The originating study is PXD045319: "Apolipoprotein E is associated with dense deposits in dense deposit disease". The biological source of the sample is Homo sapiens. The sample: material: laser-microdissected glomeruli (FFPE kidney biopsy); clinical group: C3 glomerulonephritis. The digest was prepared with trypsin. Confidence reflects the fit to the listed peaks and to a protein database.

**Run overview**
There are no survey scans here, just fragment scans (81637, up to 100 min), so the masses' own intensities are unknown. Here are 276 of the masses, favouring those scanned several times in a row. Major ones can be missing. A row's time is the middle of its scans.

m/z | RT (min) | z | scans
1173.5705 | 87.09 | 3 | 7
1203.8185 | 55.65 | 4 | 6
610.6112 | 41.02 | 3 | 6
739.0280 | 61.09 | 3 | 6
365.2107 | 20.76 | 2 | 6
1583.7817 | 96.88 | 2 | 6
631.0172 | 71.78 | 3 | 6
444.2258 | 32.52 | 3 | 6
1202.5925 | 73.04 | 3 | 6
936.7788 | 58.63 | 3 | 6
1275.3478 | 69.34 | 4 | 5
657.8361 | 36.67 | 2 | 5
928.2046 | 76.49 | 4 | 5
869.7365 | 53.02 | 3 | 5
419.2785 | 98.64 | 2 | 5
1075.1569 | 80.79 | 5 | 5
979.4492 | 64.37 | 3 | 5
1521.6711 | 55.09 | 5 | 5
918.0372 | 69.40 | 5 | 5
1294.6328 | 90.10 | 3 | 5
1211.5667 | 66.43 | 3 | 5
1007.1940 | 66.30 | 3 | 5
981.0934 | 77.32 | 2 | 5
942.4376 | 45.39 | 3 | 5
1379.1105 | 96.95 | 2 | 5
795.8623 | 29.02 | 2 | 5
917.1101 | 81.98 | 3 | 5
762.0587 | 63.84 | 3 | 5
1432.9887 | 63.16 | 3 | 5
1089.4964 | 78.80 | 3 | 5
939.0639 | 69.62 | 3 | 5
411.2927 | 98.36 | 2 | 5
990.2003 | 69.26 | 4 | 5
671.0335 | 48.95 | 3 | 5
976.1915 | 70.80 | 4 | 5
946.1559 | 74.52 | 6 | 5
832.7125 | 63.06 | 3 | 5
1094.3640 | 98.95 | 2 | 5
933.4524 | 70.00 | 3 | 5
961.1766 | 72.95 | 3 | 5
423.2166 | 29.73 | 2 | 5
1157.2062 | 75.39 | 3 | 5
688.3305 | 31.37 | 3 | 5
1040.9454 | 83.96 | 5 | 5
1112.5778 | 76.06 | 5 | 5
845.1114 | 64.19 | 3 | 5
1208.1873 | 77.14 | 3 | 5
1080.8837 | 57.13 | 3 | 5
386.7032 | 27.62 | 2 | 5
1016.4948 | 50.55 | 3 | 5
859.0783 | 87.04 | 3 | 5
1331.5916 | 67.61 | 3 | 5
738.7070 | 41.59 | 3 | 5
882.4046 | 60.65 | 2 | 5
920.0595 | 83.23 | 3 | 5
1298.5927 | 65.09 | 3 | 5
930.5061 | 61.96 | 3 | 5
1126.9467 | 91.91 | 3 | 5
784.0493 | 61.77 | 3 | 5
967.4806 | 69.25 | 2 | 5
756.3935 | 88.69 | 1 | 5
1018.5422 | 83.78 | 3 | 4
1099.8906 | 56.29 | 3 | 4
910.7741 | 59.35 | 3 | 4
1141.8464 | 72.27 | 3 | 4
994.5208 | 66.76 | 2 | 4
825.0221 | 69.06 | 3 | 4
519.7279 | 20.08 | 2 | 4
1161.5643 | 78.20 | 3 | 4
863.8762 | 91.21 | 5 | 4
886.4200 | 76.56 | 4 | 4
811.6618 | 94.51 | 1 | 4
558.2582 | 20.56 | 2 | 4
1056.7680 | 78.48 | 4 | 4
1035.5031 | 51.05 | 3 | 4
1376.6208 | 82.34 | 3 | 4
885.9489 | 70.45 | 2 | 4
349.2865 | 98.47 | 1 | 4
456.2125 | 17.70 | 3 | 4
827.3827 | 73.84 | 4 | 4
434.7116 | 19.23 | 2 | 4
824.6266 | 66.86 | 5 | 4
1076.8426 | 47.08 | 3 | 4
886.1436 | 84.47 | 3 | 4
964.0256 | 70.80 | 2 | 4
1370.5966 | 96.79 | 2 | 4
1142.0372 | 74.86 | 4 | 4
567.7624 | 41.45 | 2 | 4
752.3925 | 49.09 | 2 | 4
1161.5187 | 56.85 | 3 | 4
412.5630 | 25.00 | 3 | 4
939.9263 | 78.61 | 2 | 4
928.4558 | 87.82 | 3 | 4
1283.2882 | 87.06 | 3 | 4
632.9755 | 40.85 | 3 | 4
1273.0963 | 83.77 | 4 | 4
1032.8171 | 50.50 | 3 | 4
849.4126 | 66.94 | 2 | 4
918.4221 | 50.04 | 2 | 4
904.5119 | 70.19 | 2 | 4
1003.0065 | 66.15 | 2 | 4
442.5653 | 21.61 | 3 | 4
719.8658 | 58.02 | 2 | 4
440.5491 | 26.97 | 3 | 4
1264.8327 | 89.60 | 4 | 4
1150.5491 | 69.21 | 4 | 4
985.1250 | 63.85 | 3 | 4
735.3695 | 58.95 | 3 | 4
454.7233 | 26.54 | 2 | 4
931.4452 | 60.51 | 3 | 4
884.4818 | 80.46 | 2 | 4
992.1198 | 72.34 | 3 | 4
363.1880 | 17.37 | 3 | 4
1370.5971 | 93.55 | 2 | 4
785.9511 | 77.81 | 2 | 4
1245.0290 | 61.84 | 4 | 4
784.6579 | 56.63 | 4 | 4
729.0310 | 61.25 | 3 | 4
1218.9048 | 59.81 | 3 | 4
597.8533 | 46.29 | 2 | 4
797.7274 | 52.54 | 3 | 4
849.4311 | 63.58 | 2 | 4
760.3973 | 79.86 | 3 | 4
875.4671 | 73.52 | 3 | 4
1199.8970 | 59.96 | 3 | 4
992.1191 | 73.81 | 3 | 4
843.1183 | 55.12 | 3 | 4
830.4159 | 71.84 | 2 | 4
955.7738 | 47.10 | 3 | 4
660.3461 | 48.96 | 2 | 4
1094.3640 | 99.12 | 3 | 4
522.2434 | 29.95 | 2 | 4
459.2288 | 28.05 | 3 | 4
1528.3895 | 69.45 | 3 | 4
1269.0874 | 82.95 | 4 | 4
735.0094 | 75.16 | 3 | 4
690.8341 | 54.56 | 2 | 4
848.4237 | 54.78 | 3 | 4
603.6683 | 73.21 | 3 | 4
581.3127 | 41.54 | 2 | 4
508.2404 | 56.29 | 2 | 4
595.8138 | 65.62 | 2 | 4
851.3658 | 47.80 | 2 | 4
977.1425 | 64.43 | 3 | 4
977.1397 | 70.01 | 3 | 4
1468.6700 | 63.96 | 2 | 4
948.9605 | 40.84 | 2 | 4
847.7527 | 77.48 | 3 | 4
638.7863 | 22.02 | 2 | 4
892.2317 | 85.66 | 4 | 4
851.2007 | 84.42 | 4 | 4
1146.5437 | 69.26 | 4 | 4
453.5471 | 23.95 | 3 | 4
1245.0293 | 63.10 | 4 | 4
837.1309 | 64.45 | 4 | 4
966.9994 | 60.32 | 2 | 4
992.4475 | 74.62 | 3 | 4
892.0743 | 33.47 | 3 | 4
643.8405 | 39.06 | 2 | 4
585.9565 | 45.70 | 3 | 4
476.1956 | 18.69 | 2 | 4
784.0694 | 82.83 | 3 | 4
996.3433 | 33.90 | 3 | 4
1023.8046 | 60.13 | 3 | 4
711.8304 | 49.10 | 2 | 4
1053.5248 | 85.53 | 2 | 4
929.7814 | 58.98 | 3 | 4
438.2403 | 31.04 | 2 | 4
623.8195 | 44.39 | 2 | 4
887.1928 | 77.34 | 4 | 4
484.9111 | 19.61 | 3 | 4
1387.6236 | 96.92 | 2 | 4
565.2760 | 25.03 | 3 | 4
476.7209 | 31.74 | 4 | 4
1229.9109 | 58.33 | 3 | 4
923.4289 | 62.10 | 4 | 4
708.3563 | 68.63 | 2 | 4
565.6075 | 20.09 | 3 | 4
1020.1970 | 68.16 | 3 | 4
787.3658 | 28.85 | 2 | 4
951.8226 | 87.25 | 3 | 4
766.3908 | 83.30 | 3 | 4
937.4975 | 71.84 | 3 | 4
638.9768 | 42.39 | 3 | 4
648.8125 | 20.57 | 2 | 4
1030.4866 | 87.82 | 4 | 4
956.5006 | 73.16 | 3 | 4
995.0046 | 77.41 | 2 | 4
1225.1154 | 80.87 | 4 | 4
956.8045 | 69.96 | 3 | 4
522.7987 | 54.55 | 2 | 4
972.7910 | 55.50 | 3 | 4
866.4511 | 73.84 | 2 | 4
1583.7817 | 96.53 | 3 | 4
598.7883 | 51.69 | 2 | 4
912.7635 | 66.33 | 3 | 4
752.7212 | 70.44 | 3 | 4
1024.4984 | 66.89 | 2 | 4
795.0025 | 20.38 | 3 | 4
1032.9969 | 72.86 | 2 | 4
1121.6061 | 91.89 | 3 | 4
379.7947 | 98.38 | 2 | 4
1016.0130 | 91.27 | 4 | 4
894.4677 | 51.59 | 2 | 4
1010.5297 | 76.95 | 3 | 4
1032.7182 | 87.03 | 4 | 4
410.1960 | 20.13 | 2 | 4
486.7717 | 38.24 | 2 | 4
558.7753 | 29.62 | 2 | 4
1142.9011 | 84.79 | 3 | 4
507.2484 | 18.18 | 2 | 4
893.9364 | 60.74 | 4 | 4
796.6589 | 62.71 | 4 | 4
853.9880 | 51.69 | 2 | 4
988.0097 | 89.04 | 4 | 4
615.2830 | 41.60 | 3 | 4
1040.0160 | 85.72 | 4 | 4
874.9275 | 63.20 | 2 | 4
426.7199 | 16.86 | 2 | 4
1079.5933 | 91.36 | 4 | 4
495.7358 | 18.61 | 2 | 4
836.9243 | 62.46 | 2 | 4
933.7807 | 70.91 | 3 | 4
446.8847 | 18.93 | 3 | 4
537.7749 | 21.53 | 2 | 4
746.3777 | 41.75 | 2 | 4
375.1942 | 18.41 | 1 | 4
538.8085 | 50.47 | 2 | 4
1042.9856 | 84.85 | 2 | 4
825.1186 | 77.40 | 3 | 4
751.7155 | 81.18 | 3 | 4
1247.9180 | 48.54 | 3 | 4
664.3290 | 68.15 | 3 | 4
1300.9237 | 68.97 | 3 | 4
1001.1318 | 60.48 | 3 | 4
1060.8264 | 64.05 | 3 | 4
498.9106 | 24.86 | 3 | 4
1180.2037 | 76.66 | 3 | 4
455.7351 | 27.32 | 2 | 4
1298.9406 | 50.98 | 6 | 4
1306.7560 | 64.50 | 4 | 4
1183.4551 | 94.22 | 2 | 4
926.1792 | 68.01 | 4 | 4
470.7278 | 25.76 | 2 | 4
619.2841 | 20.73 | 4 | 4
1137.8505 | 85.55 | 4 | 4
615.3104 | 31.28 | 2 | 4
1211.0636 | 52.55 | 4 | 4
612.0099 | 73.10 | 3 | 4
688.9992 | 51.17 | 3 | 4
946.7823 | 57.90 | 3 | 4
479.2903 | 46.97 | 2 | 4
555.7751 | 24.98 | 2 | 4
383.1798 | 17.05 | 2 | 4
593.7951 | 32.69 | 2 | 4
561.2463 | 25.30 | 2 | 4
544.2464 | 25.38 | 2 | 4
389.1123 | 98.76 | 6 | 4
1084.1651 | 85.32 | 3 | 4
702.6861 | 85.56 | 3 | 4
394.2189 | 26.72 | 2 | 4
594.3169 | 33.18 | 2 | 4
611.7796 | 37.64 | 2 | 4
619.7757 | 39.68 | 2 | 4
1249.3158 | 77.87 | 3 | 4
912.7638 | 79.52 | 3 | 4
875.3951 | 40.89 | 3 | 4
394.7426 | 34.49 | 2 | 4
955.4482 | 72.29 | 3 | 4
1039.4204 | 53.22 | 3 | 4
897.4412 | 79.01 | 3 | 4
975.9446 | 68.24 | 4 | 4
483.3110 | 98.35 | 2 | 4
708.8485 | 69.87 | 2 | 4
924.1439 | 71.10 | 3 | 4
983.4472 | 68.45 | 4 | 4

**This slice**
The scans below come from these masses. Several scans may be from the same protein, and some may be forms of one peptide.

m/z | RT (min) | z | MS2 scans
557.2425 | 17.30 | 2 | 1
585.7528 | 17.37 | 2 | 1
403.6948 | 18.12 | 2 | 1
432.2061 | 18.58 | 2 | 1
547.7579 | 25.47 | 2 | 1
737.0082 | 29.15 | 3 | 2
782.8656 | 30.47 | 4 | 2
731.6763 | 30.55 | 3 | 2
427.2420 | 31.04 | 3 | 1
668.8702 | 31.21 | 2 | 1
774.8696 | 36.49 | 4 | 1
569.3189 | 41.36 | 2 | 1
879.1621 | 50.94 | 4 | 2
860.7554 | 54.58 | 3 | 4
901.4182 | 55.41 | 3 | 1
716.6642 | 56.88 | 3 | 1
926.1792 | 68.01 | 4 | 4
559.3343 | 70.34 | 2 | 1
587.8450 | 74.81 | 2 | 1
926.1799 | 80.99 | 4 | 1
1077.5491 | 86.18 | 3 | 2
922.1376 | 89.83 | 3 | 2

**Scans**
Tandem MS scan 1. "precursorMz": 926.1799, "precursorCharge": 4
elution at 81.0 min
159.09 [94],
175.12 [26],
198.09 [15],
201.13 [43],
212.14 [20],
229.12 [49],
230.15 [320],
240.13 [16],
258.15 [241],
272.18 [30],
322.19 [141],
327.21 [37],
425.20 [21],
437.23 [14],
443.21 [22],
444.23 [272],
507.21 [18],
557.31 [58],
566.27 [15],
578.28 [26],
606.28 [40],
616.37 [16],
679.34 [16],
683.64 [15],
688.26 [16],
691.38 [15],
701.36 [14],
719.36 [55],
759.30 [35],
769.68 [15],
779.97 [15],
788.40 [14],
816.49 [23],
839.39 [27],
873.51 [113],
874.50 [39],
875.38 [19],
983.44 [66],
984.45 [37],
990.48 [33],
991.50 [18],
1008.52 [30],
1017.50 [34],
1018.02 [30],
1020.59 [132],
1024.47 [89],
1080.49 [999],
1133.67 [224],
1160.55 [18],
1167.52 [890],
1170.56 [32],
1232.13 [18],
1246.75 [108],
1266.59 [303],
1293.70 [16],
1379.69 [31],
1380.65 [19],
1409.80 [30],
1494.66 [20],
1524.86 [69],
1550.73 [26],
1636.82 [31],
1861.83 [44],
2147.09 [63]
Assignments: y1 +R 175.12, y2 +F 322.19, y4 +ED 566.27, y5 +L 679.34, y6 +C[+57.0215] 839.39, y8 +GS 983.44, y9 +P 1080.49, y10 +S 1167.52, y11 +V 1266.59, b2 +[+57.0215]-SL 258.15, b3 +W 444.23, b4 +I 557.31, b2-H2O 240.13, a2 230.15, int SL 201.13, W immonium 159.09
Top candidate: [+57.0215]-SLWIGYSFLMHTAAGDEGGGQSLVSPGSC[+57.0215]LEDFR
Probability correct: 40%
Competing matches: anything else 60%
From: Collagen alpha-2(IV) chain (COL4A2, P08572), if the peptide is right

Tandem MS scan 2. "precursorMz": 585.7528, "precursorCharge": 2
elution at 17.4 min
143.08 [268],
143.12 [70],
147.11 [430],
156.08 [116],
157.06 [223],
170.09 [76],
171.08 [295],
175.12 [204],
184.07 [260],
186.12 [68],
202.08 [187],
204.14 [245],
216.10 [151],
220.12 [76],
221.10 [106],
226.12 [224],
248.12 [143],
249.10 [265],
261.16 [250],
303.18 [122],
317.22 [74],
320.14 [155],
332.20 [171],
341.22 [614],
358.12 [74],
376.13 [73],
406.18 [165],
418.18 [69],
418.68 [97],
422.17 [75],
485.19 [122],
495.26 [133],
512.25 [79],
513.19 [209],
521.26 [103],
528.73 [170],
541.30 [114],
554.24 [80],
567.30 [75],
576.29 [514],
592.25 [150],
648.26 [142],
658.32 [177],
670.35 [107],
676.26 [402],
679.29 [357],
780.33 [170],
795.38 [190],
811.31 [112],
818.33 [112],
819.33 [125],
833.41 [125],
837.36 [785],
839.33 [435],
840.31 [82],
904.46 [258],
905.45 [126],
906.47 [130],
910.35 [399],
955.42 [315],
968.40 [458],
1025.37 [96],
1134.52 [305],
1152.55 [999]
Assignments: y1 +K 147.11, y2 +N 261.16, y3 +A 332.20, y4 +Y 495.26, y5 +Y 658.32, y6 +H 795.38, y7 +C[+57.0215] 955.42, y8++ +T 528.73, b2 +[+57.0215]-GT 216.10, b3 +C[+57.0215] 376.13, b4 +H 513.19, b5 +Y 676.26, b6 +Y 839.33, b7 +A 910.35, b3-H2O 358.12, a4 485.19, a5 648.26
Top candidate: [+57.0215]-GTC[+57.0215]HYYANK
Probability correct: 85%
Competing matches: anything else 15%
From: Collagen alpha-2(IV) chain (COL4A2, P08572)

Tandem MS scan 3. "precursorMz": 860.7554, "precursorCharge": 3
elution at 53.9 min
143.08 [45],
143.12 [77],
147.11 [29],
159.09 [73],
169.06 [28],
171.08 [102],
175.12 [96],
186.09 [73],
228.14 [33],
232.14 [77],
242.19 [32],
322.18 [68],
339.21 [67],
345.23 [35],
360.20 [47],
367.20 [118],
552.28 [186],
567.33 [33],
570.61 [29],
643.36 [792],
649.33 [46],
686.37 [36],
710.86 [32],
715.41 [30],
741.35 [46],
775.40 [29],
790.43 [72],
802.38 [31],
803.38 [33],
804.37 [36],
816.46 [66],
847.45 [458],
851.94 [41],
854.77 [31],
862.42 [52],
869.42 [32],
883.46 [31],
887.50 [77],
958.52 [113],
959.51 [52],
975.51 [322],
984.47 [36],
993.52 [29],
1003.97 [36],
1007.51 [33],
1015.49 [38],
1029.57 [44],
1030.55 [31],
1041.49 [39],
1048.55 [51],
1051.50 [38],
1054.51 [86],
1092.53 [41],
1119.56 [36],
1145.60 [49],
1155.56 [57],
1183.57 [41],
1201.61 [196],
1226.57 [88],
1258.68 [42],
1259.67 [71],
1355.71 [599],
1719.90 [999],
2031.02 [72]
Assignments: y1 +R 175.12, y2 +G 232.14, y3 +Q 360.20, y6 +P[+15.9949]GL 643.36, y6++ 322.18, y7 +F 790.43, y8 +G 847.45, y9 +Q 975.51, y11 +GL 1145.60, y12 +P[+15.9949] 1258.68, y13 +P 1355.71, b2 +GQ 186.09, b6 552.28, b11 1054.51, b2-NH3 169.06, precursor-H2O+++ 854.77, int P[+15.9949]G-CO 143.08, int P[+15.9949]G 171.08, int P[+15.9949]GPV 367.20
Top candidate: GQP[+15.9949]GPVGPQGYNGPP[+15.9949]GLQGFP[+15.9949]GLQGR
Probability correct: 35%
Competing matches: anything else 65%
From: Collagen alpha-2(IV) chain (COL4A2, P08572), if the peptide is right

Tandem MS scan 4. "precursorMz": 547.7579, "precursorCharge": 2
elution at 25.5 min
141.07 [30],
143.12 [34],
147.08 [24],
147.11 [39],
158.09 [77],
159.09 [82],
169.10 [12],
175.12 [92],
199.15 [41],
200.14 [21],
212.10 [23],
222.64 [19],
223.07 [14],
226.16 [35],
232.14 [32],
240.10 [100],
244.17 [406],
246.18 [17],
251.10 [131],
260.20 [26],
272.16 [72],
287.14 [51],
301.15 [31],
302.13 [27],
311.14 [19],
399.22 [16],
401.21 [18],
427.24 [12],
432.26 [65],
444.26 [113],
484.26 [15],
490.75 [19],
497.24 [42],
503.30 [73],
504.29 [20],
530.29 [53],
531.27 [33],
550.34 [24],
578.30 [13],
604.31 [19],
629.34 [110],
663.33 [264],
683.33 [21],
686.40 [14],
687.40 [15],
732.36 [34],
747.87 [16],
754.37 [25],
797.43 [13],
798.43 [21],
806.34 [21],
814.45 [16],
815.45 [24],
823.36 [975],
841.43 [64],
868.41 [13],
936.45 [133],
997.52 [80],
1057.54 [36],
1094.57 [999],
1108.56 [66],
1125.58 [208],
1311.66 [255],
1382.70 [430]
Assignments: y1 +R 175.12, y2 +G 232.14, y4 +TV 432.26, y5 +A 503.30, y6 +C[+57.0215] 663.33, y7 +C[+57.0215] 823.36, y8 +L 936.45, b2 +[+57.0215]-TL 272.16, y1-NH3 158.09, y7-NH3 806.34, a2 244.17
Top candidate: [+57.0215]-TLC[+57.0215]C[+57.0215]ATVGR
Probability correct: 70%
Competing matches: anything else 30%
From: Fibrillin-1 (FBN1, P35555), if the peptide is right

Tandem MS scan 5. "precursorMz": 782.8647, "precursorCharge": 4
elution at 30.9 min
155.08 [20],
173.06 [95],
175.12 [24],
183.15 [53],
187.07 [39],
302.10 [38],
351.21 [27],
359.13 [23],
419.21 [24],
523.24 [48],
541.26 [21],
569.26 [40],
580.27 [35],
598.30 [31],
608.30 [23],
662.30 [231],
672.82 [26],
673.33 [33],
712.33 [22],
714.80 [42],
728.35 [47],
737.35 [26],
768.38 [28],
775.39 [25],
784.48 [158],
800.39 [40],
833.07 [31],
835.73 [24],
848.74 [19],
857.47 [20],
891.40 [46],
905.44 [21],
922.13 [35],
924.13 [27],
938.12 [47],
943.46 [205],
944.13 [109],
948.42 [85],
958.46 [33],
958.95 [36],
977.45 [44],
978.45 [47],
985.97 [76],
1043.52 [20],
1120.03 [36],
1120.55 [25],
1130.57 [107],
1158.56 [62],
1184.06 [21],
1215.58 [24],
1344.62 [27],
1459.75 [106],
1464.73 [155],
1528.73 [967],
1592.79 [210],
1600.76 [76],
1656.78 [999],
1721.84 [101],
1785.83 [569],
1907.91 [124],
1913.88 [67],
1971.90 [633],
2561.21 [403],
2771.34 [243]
Assignments: y1 +R 175.12, y15 1528.73, y16++ +A 800.39, y17 +G 1656.78, y18 +E 1785.83, y19 +Q 1913.88, y20++ +G 985.97, y28+++ 924.13, b2 +GD 173.06, b3 +E 302.10, b4 +G 359.13, b6 +PI 569.26, b9 +GHQ 891.40, b10 +G 948.42, b11++ +P 523.24, b12 +I 1158.56, b13 +G 1215.58, b13++ 608.30, b17 1600.76, y12-H3PO4 1120.55, y20-NH3++ 977.45, b15-NH3++ 728.35, a12 1130.57, int GP 155.08, int EG 187.07
Top candidate: GDEGPIGHQGPIGQEGAPGRPGS[+79.9663]P[+15.9949]GLPGMPGR
Probability correct: 15%
Competing matches: GDEGPIGHQGPIGQEGAPGRP[+15.9949]GS[+79.9663]PGLPGMPGR 15%; GDEGPIGHQGPIGQEGAPGRPGS[+79.9663]PGLP[+15.9949]GMPGR 10%; GDEGPIGHQGPIGQEGAPGRPGS[+79.9663]PGLPGMP[+15.9949]GR 10%; anything else 50%
The fragments leave the site open.
From: Collagen alpha-2(IV) chain (COL4A2, P08572), if the peptide is right

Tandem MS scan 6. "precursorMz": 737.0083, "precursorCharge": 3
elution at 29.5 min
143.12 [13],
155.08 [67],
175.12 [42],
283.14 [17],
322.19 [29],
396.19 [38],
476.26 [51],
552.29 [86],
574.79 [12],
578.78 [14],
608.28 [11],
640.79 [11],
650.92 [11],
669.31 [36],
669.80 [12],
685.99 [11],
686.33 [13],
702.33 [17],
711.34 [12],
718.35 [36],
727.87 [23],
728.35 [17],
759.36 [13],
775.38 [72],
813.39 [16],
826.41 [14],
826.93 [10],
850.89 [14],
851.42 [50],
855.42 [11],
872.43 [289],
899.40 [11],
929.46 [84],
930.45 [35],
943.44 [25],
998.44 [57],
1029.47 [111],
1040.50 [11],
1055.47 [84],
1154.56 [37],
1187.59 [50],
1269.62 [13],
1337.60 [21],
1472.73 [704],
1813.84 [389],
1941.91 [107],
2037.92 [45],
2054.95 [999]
Assignments: y1 +R 175.12, y2 +F 322.19, y4 +PG 476.26, y7 +P[+15.9949]GE 775.38, y8 +P 872.43, y9 +G 929.46, y11 +PQ 1154.56, b6 552.29, b9 +P[+15.9949]GE 851.42, b10 +M[+15.9949] 998.44, b11 +G 1055.47, b13++ +PQ 640.79, b14 +G 1337.60, b14++ 669.31, int GPQ 283.14, int QGPP[+15.9949] 396.19
Top candidate: RGPP[+15.9949]GAP[+15.9949]GEM[+15.9949]GPQGPP[+15.9949]GEPGFR
Probability correct: 35%
Competing matches: anything else 65%
From: Collagen alpha-2(IV) chain (COL4A2, P08572), if the peptide is right

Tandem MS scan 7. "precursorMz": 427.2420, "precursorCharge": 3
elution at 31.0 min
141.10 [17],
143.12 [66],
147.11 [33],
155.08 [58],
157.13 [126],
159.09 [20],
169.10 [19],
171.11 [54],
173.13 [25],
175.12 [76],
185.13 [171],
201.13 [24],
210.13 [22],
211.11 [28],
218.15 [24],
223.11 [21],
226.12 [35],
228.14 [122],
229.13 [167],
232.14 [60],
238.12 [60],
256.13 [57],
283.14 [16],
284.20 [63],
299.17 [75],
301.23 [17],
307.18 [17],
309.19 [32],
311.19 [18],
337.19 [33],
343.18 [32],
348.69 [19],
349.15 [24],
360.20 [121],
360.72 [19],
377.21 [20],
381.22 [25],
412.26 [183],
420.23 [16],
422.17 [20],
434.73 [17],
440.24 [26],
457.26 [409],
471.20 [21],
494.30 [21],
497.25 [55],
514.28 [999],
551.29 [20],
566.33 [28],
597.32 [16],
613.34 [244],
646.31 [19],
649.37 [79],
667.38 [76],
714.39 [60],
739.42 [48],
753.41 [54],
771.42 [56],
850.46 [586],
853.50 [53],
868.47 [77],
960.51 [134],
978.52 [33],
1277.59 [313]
Assignments: y1 +R 175.12, y2 +G 232.14, y3 +Q 360.20, y4 +P 457.26, y4++ 229.13, y5 +G 514.28, y6 +V 613.34, y6++ 307.18, y7 +T 714.39, y8 +G 771.42, y9 +P 868.47, y9++ 434.73, b2 +IA 185.13, b3 +V 284.20, b4 +Q 412.26, b6 +PG 566.33, b7 +T 667.38, y3-NH3 343.18, y5-NH3 497.25, y7-H2O++ 348.69, y8-H2O 753.41, y8-H2O++ 377.21, y9-H2O 850.46, y10-H2O 978.52, b7-H2O 649.37, a2 157.13, int AV-CO 143.12, int PG 155.08, int AV 171.11, int TV-CO 173.13, int TV 201.13, int QP 226.12, int VQ 228.14, int PGT-H2O 238.12, int PGT 256.13, int QPG 283.14, int AVQ 299.17
Top candidate: IAVQPGTVGPQGR
Probability correct: 99%
Competing matches: none found
From: Collagen alpha-2(IV) chain (COL4A2, P08572)

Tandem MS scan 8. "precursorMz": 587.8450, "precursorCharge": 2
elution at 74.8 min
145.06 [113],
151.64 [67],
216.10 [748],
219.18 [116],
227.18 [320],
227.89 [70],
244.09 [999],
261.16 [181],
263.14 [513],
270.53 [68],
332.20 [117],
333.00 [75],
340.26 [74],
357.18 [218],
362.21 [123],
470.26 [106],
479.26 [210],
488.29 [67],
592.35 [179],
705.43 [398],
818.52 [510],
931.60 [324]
Assignments: y2 +NK 261.16, y3 +A 332.20, y4 +F 479.26, y5 +I 592.35, y6 +L 705.43, y7 +L 818.52, y8 +L 931.60, b2 +[+57.0215]-DA 244.09, b3 +L 357.18, b4 +L 470.26, a1 145.06, a2 216.10, int LL 227.18, int LLL 340.26
Top candidate: [+57.0215]-DALLLIFANK
Probability correct: 35%
Competing matches: [+57.0215]-DAIILIFANK 35%; anything else 30%
Leucine and isoleucine cannot be told apart here.
From: ADP-ribosylation factor 6 (ARF6, P62330) (or a close relative), if the peptide is right

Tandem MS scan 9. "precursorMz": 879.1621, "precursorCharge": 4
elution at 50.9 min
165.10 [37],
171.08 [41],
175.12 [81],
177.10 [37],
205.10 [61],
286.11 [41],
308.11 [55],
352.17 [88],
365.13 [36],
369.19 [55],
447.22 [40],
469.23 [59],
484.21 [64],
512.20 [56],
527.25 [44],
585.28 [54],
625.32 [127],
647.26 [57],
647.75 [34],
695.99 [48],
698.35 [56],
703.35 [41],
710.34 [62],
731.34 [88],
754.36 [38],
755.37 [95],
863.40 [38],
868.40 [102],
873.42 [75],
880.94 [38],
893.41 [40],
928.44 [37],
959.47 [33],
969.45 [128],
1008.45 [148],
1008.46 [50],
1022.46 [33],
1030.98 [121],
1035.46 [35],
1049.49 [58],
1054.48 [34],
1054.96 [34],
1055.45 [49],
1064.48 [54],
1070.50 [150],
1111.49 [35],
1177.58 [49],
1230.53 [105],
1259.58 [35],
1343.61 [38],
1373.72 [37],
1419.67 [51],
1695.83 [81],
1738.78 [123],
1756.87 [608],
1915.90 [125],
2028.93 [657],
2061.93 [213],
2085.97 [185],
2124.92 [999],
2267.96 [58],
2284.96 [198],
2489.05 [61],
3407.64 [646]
Assignments: y1 +R 175.12, y7++ 447.22, y8 +D 1008.45, y12 1419.67, y12++ 710.34, y16++ 873.42, y18 +P[+15.9949]G 1915.90, y19 +P[+15.9949] 2028.93, y20 +G 2085.97, y20+++ 695.99, y27+++ 928.44, b2 +GF 205.10, b8 731.34, a2 177.10, a8 703.35, int P[+15.9949]GD 286.11, int P[+15.9949]GQID 527.25
Top candidate: GFP[+15.9949]GDAGLP[+15.9949]GPP[+15.9949]GFLGP[+15.9949]P[+15.9949]GPAGTP[+15.9949]GQIDC[+57.0215]DTDVKR
Probability correct: 30%
Competing matches: anything else 70%
From: Collagen alpha-2(IV) chain (COL4A2, P08572), if the peptide is right

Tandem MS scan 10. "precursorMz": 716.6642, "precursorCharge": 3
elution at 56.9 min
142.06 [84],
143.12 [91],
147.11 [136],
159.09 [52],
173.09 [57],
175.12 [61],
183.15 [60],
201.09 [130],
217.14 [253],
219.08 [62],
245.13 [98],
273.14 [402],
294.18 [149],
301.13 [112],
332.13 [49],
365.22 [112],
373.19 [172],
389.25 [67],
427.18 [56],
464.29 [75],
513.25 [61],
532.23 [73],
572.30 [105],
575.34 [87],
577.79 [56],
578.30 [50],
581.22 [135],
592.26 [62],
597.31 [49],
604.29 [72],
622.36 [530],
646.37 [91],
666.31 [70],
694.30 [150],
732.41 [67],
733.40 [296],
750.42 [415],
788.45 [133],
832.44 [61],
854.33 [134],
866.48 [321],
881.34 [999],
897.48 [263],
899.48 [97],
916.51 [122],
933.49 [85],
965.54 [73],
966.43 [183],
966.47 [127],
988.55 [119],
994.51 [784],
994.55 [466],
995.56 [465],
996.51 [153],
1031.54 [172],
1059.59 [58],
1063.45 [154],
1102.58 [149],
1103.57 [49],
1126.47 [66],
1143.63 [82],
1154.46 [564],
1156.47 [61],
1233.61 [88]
Assignments: y1 +K 147.11, y2 +F 294.18, y3 +A 365.22, y4 +V 464.29, y6 +GT 622.36, y7 +Q 750.42, y8 +F 897.48, y9 +P 994.55, y10++ +C[+57.0215] 577.79, b2 +[+57.0215]-GW 301.13, b5 +GPH 592.26, b7 +C[+57.0215]E 881.34, b9 +IC[+57.0215] 1154.46, y7-H2O 732.41, y7-NH3 733.40, a2 273.14, int PF-CO 217.14, int PF 245.13, int PFQ 373.19, W immonium 159.09
Top candidate: [+57.0215]-GWGPHC[+57.0215]EIC[+57.0215]PFQGTVAFK
Probability correct: 70%
Competing matches: anything else 30%
From: Fibrillin-1 (FBN1, P35555), if the peptide is right

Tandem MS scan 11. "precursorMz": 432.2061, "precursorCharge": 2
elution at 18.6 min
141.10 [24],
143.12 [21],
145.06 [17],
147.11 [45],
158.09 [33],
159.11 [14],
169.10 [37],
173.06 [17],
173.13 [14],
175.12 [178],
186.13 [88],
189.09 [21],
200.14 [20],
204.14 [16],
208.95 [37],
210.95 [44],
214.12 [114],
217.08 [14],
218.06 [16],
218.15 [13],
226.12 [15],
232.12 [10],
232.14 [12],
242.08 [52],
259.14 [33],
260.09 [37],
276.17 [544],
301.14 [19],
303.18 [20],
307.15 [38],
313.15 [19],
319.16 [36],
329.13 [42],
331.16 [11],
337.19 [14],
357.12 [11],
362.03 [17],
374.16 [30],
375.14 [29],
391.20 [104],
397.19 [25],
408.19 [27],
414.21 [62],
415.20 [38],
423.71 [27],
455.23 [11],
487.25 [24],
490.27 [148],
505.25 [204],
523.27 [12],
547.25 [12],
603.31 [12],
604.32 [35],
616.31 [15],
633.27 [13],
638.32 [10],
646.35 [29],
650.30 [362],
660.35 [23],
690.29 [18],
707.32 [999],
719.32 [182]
Assignments: y1 +R 175.12, y2 +T 276.17, y3 +D 391.20, y4 +V 490.27, y5 +C[+57.0215] 650.30, y6 +G 707.32, b2 +[+57.0215]-VG 214.12, y1-NH3 158.09, y2-NH3 259.14, y5-NH3 633.27, y6-NH3 690.29, a2 186.13, int DT-CO 189.09, int DT 217.08, int GC[+57.0215] 218.06
Top candidate: [+57.0215]-VGC[+57.0215]VDTR
Probability correct: 85%
Competing matches: anything else 15%
From: Fibrillin-1 (FBN1, P35555) (or a close relative)

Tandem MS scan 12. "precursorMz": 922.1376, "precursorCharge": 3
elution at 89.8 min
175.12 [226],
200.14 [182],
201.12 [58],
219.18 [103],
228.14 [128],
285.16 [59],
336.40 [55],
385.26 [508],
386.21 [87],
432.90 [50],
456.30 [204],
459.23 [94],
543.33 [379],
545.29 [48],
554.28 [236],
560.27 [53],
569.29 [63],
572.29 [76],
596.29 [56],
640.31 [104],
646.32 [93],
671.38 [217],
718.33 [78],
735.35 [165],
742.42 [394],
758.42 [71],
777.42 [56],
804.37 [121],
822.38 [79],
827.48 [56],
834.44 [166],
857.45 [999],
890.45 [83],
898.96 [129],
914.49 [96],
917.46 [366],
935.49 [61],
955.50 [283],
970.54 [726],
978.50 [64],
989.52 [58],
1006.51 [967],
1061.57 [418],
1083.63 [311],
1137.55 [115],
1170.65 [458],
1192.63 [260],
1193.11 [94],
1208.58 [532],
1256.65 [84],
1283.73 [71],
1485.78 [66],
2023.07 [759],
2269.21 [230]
Assignments: y1 +R 175.12, y3 +PL 385.26, y4 +A 456.30, y5 +S 543.33, y6 +Q 671.38, y7 +A 742.42, y8 +D 857.45, y9 +L 970.54, y10 +L 1083.63, y11 +S 1170.65, y12 +I 1283.73, y14 +SD 1485.78, b2 +[+57.0215]-VA 228.14, b3 +G 285.16, b4 +T 386.21, b5 +W 572.29, b6 +Y 735.35, b7 +S 822.38, b9 +LA 1006.51, b10 +M 1137.55, b11 +A 1208.58, b5-H2O 554.28, b7-H2O 804.37, b8-H2O 917.46, a2 200.14, int SL 201.12
Top candidate: [+57.0215]-VAGTWYSLAMAASDISLLDAQSAPLR
Probability correct: 65%
Competing matches: anything else 35%
From: Beta-lactoglobulin (LGB, P02754, Bos taurus), a common contaminant, if the peptide is right

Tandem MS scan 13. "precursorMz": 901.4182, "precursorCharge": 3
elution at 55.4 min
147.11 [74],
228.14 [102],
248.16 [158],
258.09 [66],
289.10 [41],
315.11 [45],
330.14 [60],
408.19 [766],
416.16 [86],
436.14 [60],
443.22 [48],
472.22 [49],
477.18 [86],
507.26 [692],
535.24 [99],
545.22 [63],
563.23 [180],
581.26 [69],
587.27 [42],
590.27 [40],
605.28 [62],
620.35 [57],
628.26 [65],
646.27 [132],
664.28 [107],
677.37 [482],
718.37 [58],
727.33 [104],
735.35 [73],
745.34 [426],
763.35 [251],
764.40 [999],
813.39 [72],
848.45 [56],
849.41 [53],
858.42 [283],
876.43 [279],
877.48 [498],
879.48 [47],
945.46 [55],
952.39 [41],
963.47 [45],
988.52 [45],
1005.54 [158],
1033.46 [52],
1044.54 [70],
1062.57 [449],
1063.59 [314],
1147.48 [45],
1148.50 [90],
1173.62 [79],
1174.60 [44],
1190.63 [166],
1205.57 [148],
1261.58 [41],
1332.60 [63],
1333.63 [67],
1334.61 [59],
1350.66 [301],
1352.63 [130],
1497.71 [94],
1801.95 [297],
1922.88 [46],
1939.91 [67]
Assignments: y1 +K 147.11, y2 +T 248.16, y3 +C[+57.0215] 408.19, y4 +V 507.26, y5 +I 620.35, y6 +G 677.37, y7 +S 764.40, y8 +L 877.48, y9 +Q 1005.54, y10 +G 1062.57, y11 +Q 1190.63, y12 +C[+57.0215] 1350.66, y13 +M[+15.9949] 1497.71, y17 1939.91, b4 416.16, b5 +F 563.23, b6 +T 664.28, b7 +V 763.35, b8 +I 876.43, b9 +S 963.47, b11 +NQ 1205.57, y9-NH3 988.52, y12-NH3 1333.63, y17-NH3 1922.88, b5-H2O 545.22, b6-H2O 646.27, b7-H2O 745.34, b8-H2O 858.42, b9-H2O 945.46, a3 228.14, a5 535.24, int PC[+57.0215] 258.09, int C[+57.0215]Q 289.10, int GPC[+57.0215] 315.11, int SNQ 330.14, int QM[+15.9949]C[+57.0215] 436.14, int SNQM[+15.9949] 477.18, int PC[+57.0215]FTV 605.28, int PC[+57.0215]FTVI 718.37
Top candidate: TGPC[+57.0215]FTVISNQM[+15.9949]C[+57.0215]QGQLSGIVC[+57.0215]TK
Probability correct: 99%
Competing matches: none found
From: Fibrillin-1 (FBN1, P35555)

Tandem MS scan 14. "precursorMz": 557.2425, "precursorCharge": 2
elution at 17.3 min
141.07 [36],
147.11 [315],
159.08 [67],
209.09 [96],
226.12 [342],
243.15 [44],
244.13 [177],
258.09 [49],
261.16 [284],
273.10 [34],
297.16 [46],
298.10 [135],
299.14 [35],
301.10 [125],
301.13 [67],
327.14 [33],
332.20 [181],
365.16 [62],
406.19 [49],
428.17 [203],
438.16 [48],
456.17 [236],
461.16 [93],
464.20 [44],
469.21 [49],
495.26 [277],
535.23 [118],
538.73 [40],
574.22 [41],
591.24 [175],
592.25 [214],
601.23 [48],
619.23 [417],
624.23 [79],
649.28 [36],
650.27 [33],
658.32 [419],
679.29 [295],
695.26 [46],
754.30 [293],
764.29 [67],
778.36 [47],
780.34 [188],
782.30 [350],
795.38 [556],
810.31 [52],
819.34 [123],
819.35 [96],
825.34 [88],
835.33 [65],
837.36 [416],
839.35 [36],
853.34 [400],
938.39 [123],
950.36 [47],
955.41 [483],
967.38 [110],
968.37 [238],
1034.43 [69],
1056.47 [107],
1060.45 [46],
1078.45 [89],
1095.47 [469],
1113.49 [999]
Against scan 2, the neutral mass is about 57.02 Da lighter. Shared peaks include scan 2's y1, y2, y3, y4, y5, y6 and y7. Moved by the same mass: scan 2's b2 to 159.08, b4 to 456.17, b5 to 619.23, b6 to 782.30, b7 to 853.34.
Assignments: y1 +K 147.11, y2 +N 261.16, y3 +A 332.20, y4 +Y 495.26, y5 +Y 658.32, y6 +H 795.38, y7 +C[+57.0215] 955.41, y8 +T 1056.47, b2 +GT 159.08, b4 +C[+57.0215]H 456.17, b5 +Y 619.23, b6 +Y 782.30, b7 +A 853.34, b8 +N 967.38, y2-H2O 243.15, y2-NH3 244.13, y6-NH3 778.36, y7-NH3 938.39, b2-H2O 141.07, b3-H2O 301.10, b4-H2O 438.16, b5-H2O 601.23, b6-H2O 764.29, b7-H2O 835.33, a4 428.17, a5 591.24, a6 754.30, a7 825.34, precursor 1113.49, int C[+57.0215]H 298.10, int YY-CO 299.14, int HY 301.13, int YY 327.14, int C[+57.0215]HY 461.16, int HYY 464.20, int C[+57.0215]HYY 624.23
Top candidate: GTC[+57.0215]HYYANK
Probability correct: 99%
Competing matches: none found
From: Collagen alpha-2(IV) chain (COL4A2, P08572)
Looks chimeric with: GSMGTSGEAC[+57.0215]R/2 at m/z 556.73, with y3 406.19, y4 535.23, y5 592.25, y6 679.29, y7 780.34, y8 837.36

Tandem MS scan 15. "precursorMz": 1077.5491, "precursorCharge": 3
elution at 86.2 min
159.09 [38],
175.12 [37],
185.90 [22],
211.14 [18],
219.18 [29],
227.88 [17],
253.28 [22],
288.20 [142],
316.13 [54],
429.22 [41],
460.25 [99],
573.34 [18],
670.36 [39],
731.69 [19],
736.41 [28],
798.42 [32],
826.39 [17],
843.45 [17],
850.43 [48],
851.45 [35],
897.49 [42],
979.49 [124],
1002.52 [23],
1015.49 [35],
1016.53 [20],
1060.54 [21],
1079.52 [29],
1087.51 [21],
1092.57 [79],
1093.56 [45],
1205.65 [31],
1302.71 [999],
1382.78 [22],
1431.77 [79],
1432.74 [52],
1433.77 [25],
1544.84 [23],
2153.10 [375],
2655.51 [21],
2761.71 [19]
Assignments: y1 +R 175.12, y2 +L 288.20, y4 +GD 460.25, y5 +I 573.34, y6 +Y 736.41, y7 +N 850.43, y8 +E 979.49, y9 +L 1092.57, y10 +L 1205.65, y11 +P 1302.71, y12 +E 1431.77, y13 +L 1544.84, y18++ 1016.53, b2 +WE 316.13, b3 +L 429.22, b5 +LQ 670.36, b6 +Q 798.42, b7 +V 897.49, int PL 211.14, W immonium 159.09
Top candidate: WELLQQVNTSTGTNNLEPLLENYIGDLR
Probability correct: 99%
Competing matches: none found
From: Keratin, type II cytoskeletal 1b (KRT77, Q7Z794) (or a close relative), a common contaminant

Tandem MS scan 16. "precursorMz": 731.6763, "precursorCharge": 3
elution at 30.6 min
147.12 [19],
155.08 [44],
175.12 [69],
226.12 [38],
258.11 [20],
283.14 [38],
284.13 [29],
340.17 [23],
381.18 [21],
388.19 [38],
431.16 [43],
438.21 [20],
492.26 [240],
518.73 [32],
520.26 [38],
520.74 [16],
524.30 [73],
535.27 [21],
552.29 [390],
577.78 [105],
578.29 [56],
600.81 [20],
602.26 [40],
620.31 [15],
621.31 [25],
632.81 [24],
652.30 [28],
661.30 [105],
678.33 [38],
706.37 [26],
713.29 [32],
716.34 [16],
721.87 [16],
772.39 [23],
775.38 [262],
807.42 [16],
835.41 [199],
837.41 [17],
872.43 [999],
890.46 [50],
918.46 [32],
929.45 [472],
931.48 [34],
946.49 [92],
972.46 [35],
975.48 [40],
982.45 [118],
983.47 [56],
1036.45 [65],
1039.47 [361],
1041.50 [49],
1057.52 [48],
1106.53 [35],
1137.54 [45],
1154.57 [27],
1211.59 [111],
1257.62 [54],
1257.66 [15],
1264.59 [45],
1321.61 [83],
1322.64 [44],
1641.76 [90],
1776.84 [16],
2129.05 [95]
Assignments: y1 +R 175.12, y4 +P[+15.9949]GF 492.26, y5 +E 621.31, y6 +G 678.33, y7 +P 775.38, y7++ 388.19, y8 +P 872.43, y9 +G 929.45, y10 +Q 1057.52, y11 +P 1154.57, y11++ 577.78, y12 +G 1211.59, y16 1641.76, b6 552.29, b8 +PG 706.37, b9 +E 835.41, b10 +M[+15.9949] 982.45, b11 +G 1039.47, b13 +PQ 1264.59, b14 +G 1321.61, b14++ 661.30, y10-H2O++ 520.26, y10-NH3++ 520.74, y11-NH3 1137.54, b6-NH3 535.27, b14-H2O++ 652.30, a6 524.30, a9 807.42, int GP 155.08, int PQ 226.12, int GPQ 283.14, int PGE 284.13, int GPQG 340.17, int PPGE 381.18, int PGEM[+15.9949] 431.16
Top candidate: RGPP[+15.9949]GAPGEM[+15.9949]GPQGPPGEP[+15.9949]GFR
Probability correct: 70%
Competing matches: anything else 30%
From: Collagen alpha-2(IV) chain (COL4A2, P08572), if the peptide is right

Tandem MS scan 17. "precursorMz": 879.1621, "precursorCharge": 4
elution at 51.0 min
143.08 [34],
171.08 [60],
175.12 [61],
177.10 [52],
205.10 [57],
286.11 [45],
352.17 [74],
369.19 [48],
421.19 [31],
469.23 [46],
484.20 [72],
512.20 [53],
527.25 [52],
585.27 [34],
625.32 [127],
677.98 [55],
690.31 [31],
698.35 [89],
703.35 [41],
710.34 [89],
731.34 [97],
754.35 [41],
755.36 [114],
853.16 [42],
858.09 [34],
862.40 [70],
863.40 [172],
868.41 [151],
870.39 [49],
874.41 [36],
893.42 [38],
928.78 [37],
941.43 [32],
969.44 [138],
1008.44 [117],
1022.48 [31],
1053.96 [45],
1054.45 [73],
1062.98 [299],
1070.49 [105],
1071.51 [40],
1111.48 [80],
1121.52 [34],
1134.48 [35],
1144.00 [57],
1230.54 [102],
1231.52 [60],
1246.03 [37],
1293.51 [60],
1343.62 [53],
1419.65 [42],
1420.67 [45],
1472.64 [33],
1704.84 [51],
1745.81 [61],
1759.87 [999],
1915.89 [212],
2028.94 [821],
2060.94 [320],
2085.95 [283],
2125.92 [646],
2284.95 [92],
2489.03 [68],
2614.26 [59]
Assignments: y1 +R 175.12, y7 893.42, y8 +D 1008.44, y9 +I 1121.52, y12 +P[+15.9949]GQ 1419.65, y12++ 710.34, y16 1745.81, y18 +P[+15.9949]G 1915.89, y19 +P[+15.9949] 2028.94, y20 +G 2085.95, b2 +GF 205.10, b8 731.34, a2 177.10, a8 703.35, int P[+15.9949]GD 286.11, int P[+15.9949]GQID 527.25
Top candidate: GFP[+15.9949]GDAGLP[+15.9949]GPP[+15.9949]GFLGP[+15.9949]P[+15.9949]GPAGTP[+15.9949]GQIDC[+57.0215]DTDVKR
Probability correct: 25%
Competing matches: GFP[+15.9949]GDAGLPGP[+15.9949]P[+15.9949]GFLGP[+15.9949]P[+15.9949]GPAGTP[+15.9949]GQIDC[+57.0215]DTDVKR 5%; anything else 70%
The fragments leave the site open.
From: Collagen alpha-2(IV) chain (COL4A2, P08572), if the peptide is right

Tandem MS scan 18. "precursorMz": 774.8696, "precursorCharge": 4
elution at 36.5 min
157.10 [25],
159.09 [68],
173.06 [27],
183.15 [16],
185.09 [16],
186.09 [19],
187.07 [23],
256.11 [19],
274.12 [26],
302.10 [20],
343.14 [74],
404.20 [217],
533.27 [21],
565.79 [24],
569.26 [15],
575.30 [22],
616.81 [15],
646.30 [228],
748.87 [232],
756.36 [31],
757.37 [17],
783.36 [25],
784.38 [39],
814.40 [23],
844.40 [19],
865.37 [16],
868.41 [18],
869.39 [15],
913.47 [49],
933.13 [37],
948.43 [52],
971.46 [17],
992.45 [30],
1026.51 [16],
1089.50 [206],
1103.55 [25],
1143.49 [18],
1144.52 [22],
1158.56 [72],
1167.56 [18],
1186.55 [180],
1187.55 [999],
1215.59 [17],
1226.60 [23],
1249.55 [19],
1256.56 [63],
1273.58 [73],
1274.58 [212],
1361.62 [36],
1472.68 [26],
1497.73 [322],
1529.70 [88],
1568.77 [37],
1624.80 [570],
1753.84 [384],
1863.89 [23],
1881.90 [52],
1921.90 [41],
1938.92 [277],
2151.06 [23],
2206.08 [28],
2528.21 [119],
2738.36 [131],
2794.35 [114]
Assignments: y6 646.30, y9 +PGL 913.47, y15++ 748.87, y16++ +A 784.38, y17 +G 1624.80, y18 +E 1753.84, y19 +Q 1881.90, y20 +G 1938.92, y21++ +I 1026.51, y23 +GP 2206.08, y23++ 1103.55, y24++ +Q 1167.56, y26 +GH 2528.21, y28 +PI 2738.36, b2 +GD 173.06, b3 +E 302.10, b6 +GPI 569.26, b10 948.43, b12 +PI 1158.56, b13 +G 1215.59, b15 +QE 1472.68, b16 +G 1529.70, y18-H2O++ 868.41, y19-H2O 1863.89, y20-NH3 1921.90, b16-H2O++ 756.36, int AP[+15.9949]-CO 157.10, int AP[+15.9949] 185.09, int QG 186.09, int EG 187.07
Top candidate: GDEGPIGHQGPIGQEGAP[+15.9949]GRP[+15.9949]GSPGLP[+15.9949]GMP[+15.9949]GR
Probability correct: 30%
Competing matches: GDEGPIGHQGPIGQEGAPGRP[+15.9949]GSP[+15.9949]GLP[+15.9949]GMP[+15.9949]GR 10%; GDEGPIGHQGPIGQEGAP[+15.9949]GRP[+15.9949]GSPGLP[+15.9949]GM[+15.9949]PGR 10%; GDEGPIGHQGPIGQEGAP[+15.9949]GRP[+15.9949]GSPGLPGM[+15.9949]P[+15.9949]GR 10%; anything else 40%
The fragments leave the site open.
From: Collagen alpha-2(IV) chain (COL4A2, P08572), if the peptide is right

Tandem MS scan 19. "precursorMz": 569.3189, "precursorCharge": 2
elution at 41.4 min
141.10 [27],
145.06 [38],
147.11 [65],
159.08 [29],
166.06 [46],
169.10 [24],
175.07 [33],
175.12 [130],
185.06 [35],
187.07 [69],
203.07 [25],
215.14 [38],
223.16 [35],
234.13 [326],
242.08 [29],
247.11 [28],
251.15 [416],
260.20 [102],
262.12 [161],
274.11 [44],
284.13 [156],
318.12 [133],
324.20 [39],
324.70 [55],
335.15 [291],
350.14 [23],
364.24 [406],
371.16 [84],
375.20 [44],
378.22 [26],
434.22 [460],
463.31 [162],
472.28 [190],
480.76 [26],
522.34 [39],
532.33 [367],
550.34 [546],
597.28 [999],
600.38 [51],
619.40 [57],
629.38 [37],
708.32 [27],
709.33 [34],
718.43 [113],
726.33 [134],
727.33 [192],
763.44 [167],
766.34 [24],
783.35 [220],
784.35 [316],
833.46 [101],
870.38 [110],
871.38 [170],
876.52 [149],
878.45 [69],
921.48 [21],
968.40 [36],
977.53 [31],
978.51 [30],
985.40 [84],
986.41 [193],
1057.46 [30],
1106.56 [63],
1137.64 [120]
Assignments: y1 +K 147.11, y2 +L 260.20, y4 +PD 472.28, y5 +K 600.38, y6 +Y 763.44, y7 +I 876.52, b2 +[+57.0215]-GF 262.12, b3 +I 375.20, b7 878.45, a2 234.13, precursor 1137.64
Top candidate: [+57.0215]-GFIYKPDLK
Probability correct: 50%
Competing matches: anything else 50%
From: Fibrillin-1 (FBN1, P35555), if the peptide is right

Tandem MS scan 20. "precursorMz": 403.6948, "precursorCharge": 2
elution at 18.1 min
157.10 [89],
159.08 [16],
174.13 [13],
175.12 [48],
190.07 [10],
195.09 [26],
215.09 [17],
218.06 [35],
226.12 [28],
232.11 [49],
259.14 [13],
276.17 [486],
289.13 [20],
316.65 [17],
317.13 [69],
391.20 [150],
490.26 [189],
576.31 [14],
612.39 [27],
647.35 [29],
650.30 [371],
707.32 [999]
Compared with scan 11, the neutral mass is about 57.02 Da lighter. Shared peaks include that scan's y1, y2, y3, y4, y5 and y6. Moved by the same mass: that scan's b2 to 157.10.
Assignments: y1 +R 175.12, y2 +T 276.17, y3 +D 391.20, y4 +V 490.26, y5 +C[+57.0215] 650.30, y6 +G 707.32, b2 +VG 157.10, b3 +C[+57.0215] 317.13, y2-NH3 259.14, y5-H2O++ 316.65, a3 289.13, int GC[+57.0215]-CO 190.07, int GC[+57.0215] 218.06
Top candidate: VGC[+57.0215]VDTR
Probability correct: 99%
Competing matches: none found
From: Fibrillin-1 (FBN1, P35555) (or a close relative)

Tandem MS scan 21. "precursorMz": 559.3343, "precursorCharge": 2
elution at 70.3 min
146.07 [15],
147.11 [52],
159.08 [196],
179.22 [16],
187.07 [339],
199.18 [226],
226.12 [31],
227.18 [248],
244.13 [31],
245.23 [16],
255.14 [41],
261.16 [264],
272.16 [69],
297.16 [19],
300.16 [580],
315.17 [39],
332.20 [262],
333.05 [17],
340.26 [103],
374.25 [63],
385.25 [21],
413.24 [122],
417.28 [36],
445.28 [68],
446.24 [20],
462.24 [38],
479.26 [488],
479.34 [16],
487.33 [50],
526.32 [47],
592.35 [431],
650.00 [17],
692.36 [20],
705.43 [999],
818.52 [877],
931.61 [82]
Assignments: y1 +K 147.11, y2 +N 261.16, y3 +A 332.20, y4 +F 479.26, y5 +I 592.35, y6 +L 705.43, y7 +I 818.52, y8 +I 931.61, b2 +DA 187.07, b3 +I 300.16, b4 +I 413.24, b5 +L 526.32, y2-NH3 244.13, y3-NH3 315.17, y4-NH3 462.24, a2 159.08, a3 272.16, a4 385.25, int II-CO 199.18, int II 227.18, int IIL 340.26, int LIF 374.25, int LIFA 445.28, int ILIF 487.33
Top candidate: DAIILIFANK
Probability correct: 98%
Competing matches: none found
From: ADP-ribosylation factor 6 (ARF6, P62330) (or a close relative)

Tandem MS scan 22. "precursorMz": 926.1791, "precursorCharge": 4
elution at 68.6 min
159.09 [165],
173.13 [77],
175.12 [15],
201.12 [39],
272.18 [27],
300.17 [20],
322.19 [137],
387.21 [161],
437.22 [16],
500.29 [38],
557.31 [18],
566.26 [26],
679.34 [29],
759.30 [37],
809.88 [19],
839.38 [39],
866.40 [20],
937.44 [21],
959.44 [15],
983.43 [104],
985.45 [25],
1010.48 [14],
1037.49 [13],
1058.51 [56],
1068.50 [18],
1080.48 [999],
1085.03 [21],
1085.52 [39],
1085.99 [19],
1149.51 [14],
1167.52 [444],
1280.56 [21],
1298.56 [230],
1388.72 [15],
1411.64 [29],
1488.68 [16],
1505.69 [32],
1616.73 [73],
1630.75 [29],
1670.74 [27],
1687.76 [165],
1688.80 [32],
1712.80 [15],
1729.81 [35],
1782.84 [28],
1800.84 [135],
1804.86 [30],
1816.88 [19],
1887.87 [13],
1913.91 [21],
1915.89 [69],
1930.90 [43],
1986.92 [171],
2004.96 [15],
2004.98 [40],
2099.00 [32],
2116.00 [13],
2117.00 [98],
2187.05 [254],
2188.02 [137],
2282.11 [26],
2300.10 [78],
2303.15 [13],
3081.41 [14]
Assignments: y1 +R 175.12, y2 +F 322.19, y3 +D 437.22, y4 +E 566.26, y5 +L 679.34, y6 +C[+57.0215] 839.38, y8 +GS 983.43, y9 +P 1080.48, y10 +S 1167.52, b2 +SL 201.12, b3 +W 387.21, b4 +I 500.29, b5 +G 557.31, y10-H2O 1149.51, a2 173.13, int LW-CO 272.18, int LW 300.17, W immonium 159.09
Top candidate: SLWIGYSFLMH[+57.0215]TAAGDEGGGQSLVSPGSC[+57.0215]LEDFR
Probability correct: 30%
Competing matches: anything else 70%
From: Collagen alpha-2(IV) chain (COL4A2, P08572), if the peptide is right

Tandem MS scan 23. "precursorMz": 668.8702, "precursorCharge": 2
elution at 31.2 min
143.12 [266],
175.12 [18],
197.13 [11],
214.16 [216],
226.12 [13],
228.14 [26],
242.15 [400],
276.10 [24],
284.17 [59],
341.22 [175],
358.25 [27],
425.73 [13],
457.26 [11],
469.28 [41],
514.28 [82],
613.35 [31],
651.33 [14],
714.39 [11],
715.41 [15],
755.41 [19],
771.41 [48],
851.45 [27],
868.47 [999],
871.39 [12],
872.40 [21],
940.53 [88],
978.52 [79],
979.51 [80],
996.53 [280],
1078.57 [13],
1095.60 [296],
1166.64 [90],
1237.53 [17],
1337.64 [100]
Compared with scan 7, the neutral mass is about 57.02 Da heavier. The peaks in common include scan 7's y1, y4, y5, y6, y7, y8 and y9. Moved by the same mass: that scan's b2 to 242.15, b3 to 341.22, b4 to 469.28.
Assignments: y1 +R 175.12, y4 +PQG 457.26, y5 +G 514.28, y6 +V 613.35, y7 +T 714.39, y8 +G 771.41, y9 +P 868.47, y10 +Q 996.53, y11 +V 1095.60, y12 +A 1166.64, b2 +[+57.0215]-IA 242.15, b3 +V 341.22, b4 +Q 469.28, y9-NH3 851.45, y9-H2O++ 425.73, y10-H2O 978.52, y10-NH3 979.51, y11-NH3 1078.57, a1 143.12, a2 214.16, int QP 226.12, int VQ 228.14
Top candidate: [+57.0215]-IAVQPGTVGPQGR
Probability correct: 85%
Competing matches: anything else 15%
From: Collagen alpha-2(IV) chain (COL4A2, P08572)

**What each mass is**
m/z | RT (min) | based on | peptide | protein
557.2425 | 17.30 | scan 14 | GTC[+57.0215]HYYANK | COL4A2
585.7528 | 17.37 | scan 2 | [+57.0215]-GTC[+57.0215]HYYANK | COL4A2
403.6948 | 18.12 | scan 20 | VGC[+57.0215]VDTR | FBN1 (or a close relative)
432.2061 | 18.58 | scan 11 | [+57.0215]-VGC[+57.0215]VDTR | FBN1 (or a close relative)
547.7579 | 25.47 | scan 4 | [+57.0215]-TLC[+57.0215]C[+57.0215]ATVGR (uncertain) | FBN1, if the peptide is right
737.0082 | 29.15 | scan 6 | RGPP[+15.9949]GAP[+15.9949]GEM[+15.9949]GPQGPP[+15.9949]GEPGFR (only a guess) | COL4A2, if the peptide is right
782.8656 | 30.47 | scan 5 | GDEGPIGHQGPIGQEGAPGRPGS[+79.9663]P[+15.9949]GLPGMPGR (only a guess) | COL4A2, if the peptide is right
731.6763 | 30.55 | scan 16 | RGPP[+15.9949]GAPGEM[+15.9949]GPQGPPGEP[+15.9949]GFR (uncertain) | COL4A2, if the peptide is right
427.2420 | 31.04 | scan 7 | IAVQPGTVGPQGR | COL4A2
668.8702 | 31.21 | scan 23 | [+57.0215]-IAVQPGTVGPQGR | COL4A2
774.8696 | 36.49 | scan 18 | GDEGPIGHQGPIGQEGAP[+15.9949]GRP[+15.9949]GSPGLP[+15.9949]GMP[+15.9949]GR (only a guess) | COL4A2, if the peptide is right
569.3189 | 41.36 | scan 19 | [+57.0215]-GFIYKPDLK (only a guess) | FBN1, if the peptide is right
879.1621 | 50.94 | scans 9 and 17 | GFP[+15.9949]GDAGLP[+15.9949]GPP[+15.9949]GFLGP[+15.9949]P[+15.9949]GPAGTP[+15.9949]GQIDC[+57.0215]DTDVKR (only a guess) | COL4A2, if the peptide is right
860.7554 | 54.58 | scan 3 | GQP[+15.9949]GPVGPQGYNGPP[+15.9949]GLQGFP[+15.9949]GLQGR (only a guess) | COL4A2, if the peptide is right
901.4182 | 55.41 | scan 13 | TGPC[+57.0215]FTVISNQM[+15.9949]C[+57.0215]QGQLSGIVC[+57.0215]TK | FBN1
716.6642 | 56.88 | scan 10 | [+57.0215]-GWGPHC[+57.0215]EIC[+57.0215]PFQGTVAFK (uncertain) | FBN1, if the peptide is right
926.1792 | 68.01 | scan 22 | SLWIGYSFLMH[+57.0215]TAAGDEGGGQSLVSPGSC[+57.0215]LEDFR (only a guess) | COL4A2, if the peptide is right
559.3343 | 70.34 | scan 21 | DAIILIFANK | ARF6 (or a close relative)
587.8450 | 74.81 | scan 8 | [+57.0215]-DALLLIFANK (only a guess) | ARF6 (or a close relative), if the peptide is right
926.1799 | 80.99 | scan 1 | [+57.0215]-SLWIGYSFLMHTAAGDEGGGQSLVSPGSC[+57.0215]LEDFR (only a guess) | COL4A2, if the peptide is right
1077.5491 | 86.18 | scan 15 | WELLQQVNTSTGTNNLEPLLENYIGDLR | KRT77 (or a close relative), a contaminant
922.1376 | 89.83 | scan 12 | [+57.0215]-VAGTWYSLAMAASDISLLDAQSAPLR (uncertain) | LGB of Bos taurus, a contaminant, if the peptide is right

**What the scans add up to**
- Scans 2, 7, 14 and 23: 2 peptides of Collagen alpha-2(IV) chain (COL4A2, P08572). These scans cover residues 1397-1409 and 1663-1671 of its 1712 residues. Scans 1, 3, 5, 6, 9, 16, 17, 18 and 22 may belong here too.
- Scans 11, 13 and 20: 2 peptides of Fibrillin-1 (FBN1, P35555). These scans cover residues 183-206 and 1524-1530 of its 2871 residues. 1 of the peptides could also come from a close relative. Scans 4, 10 and 19 may belong here too.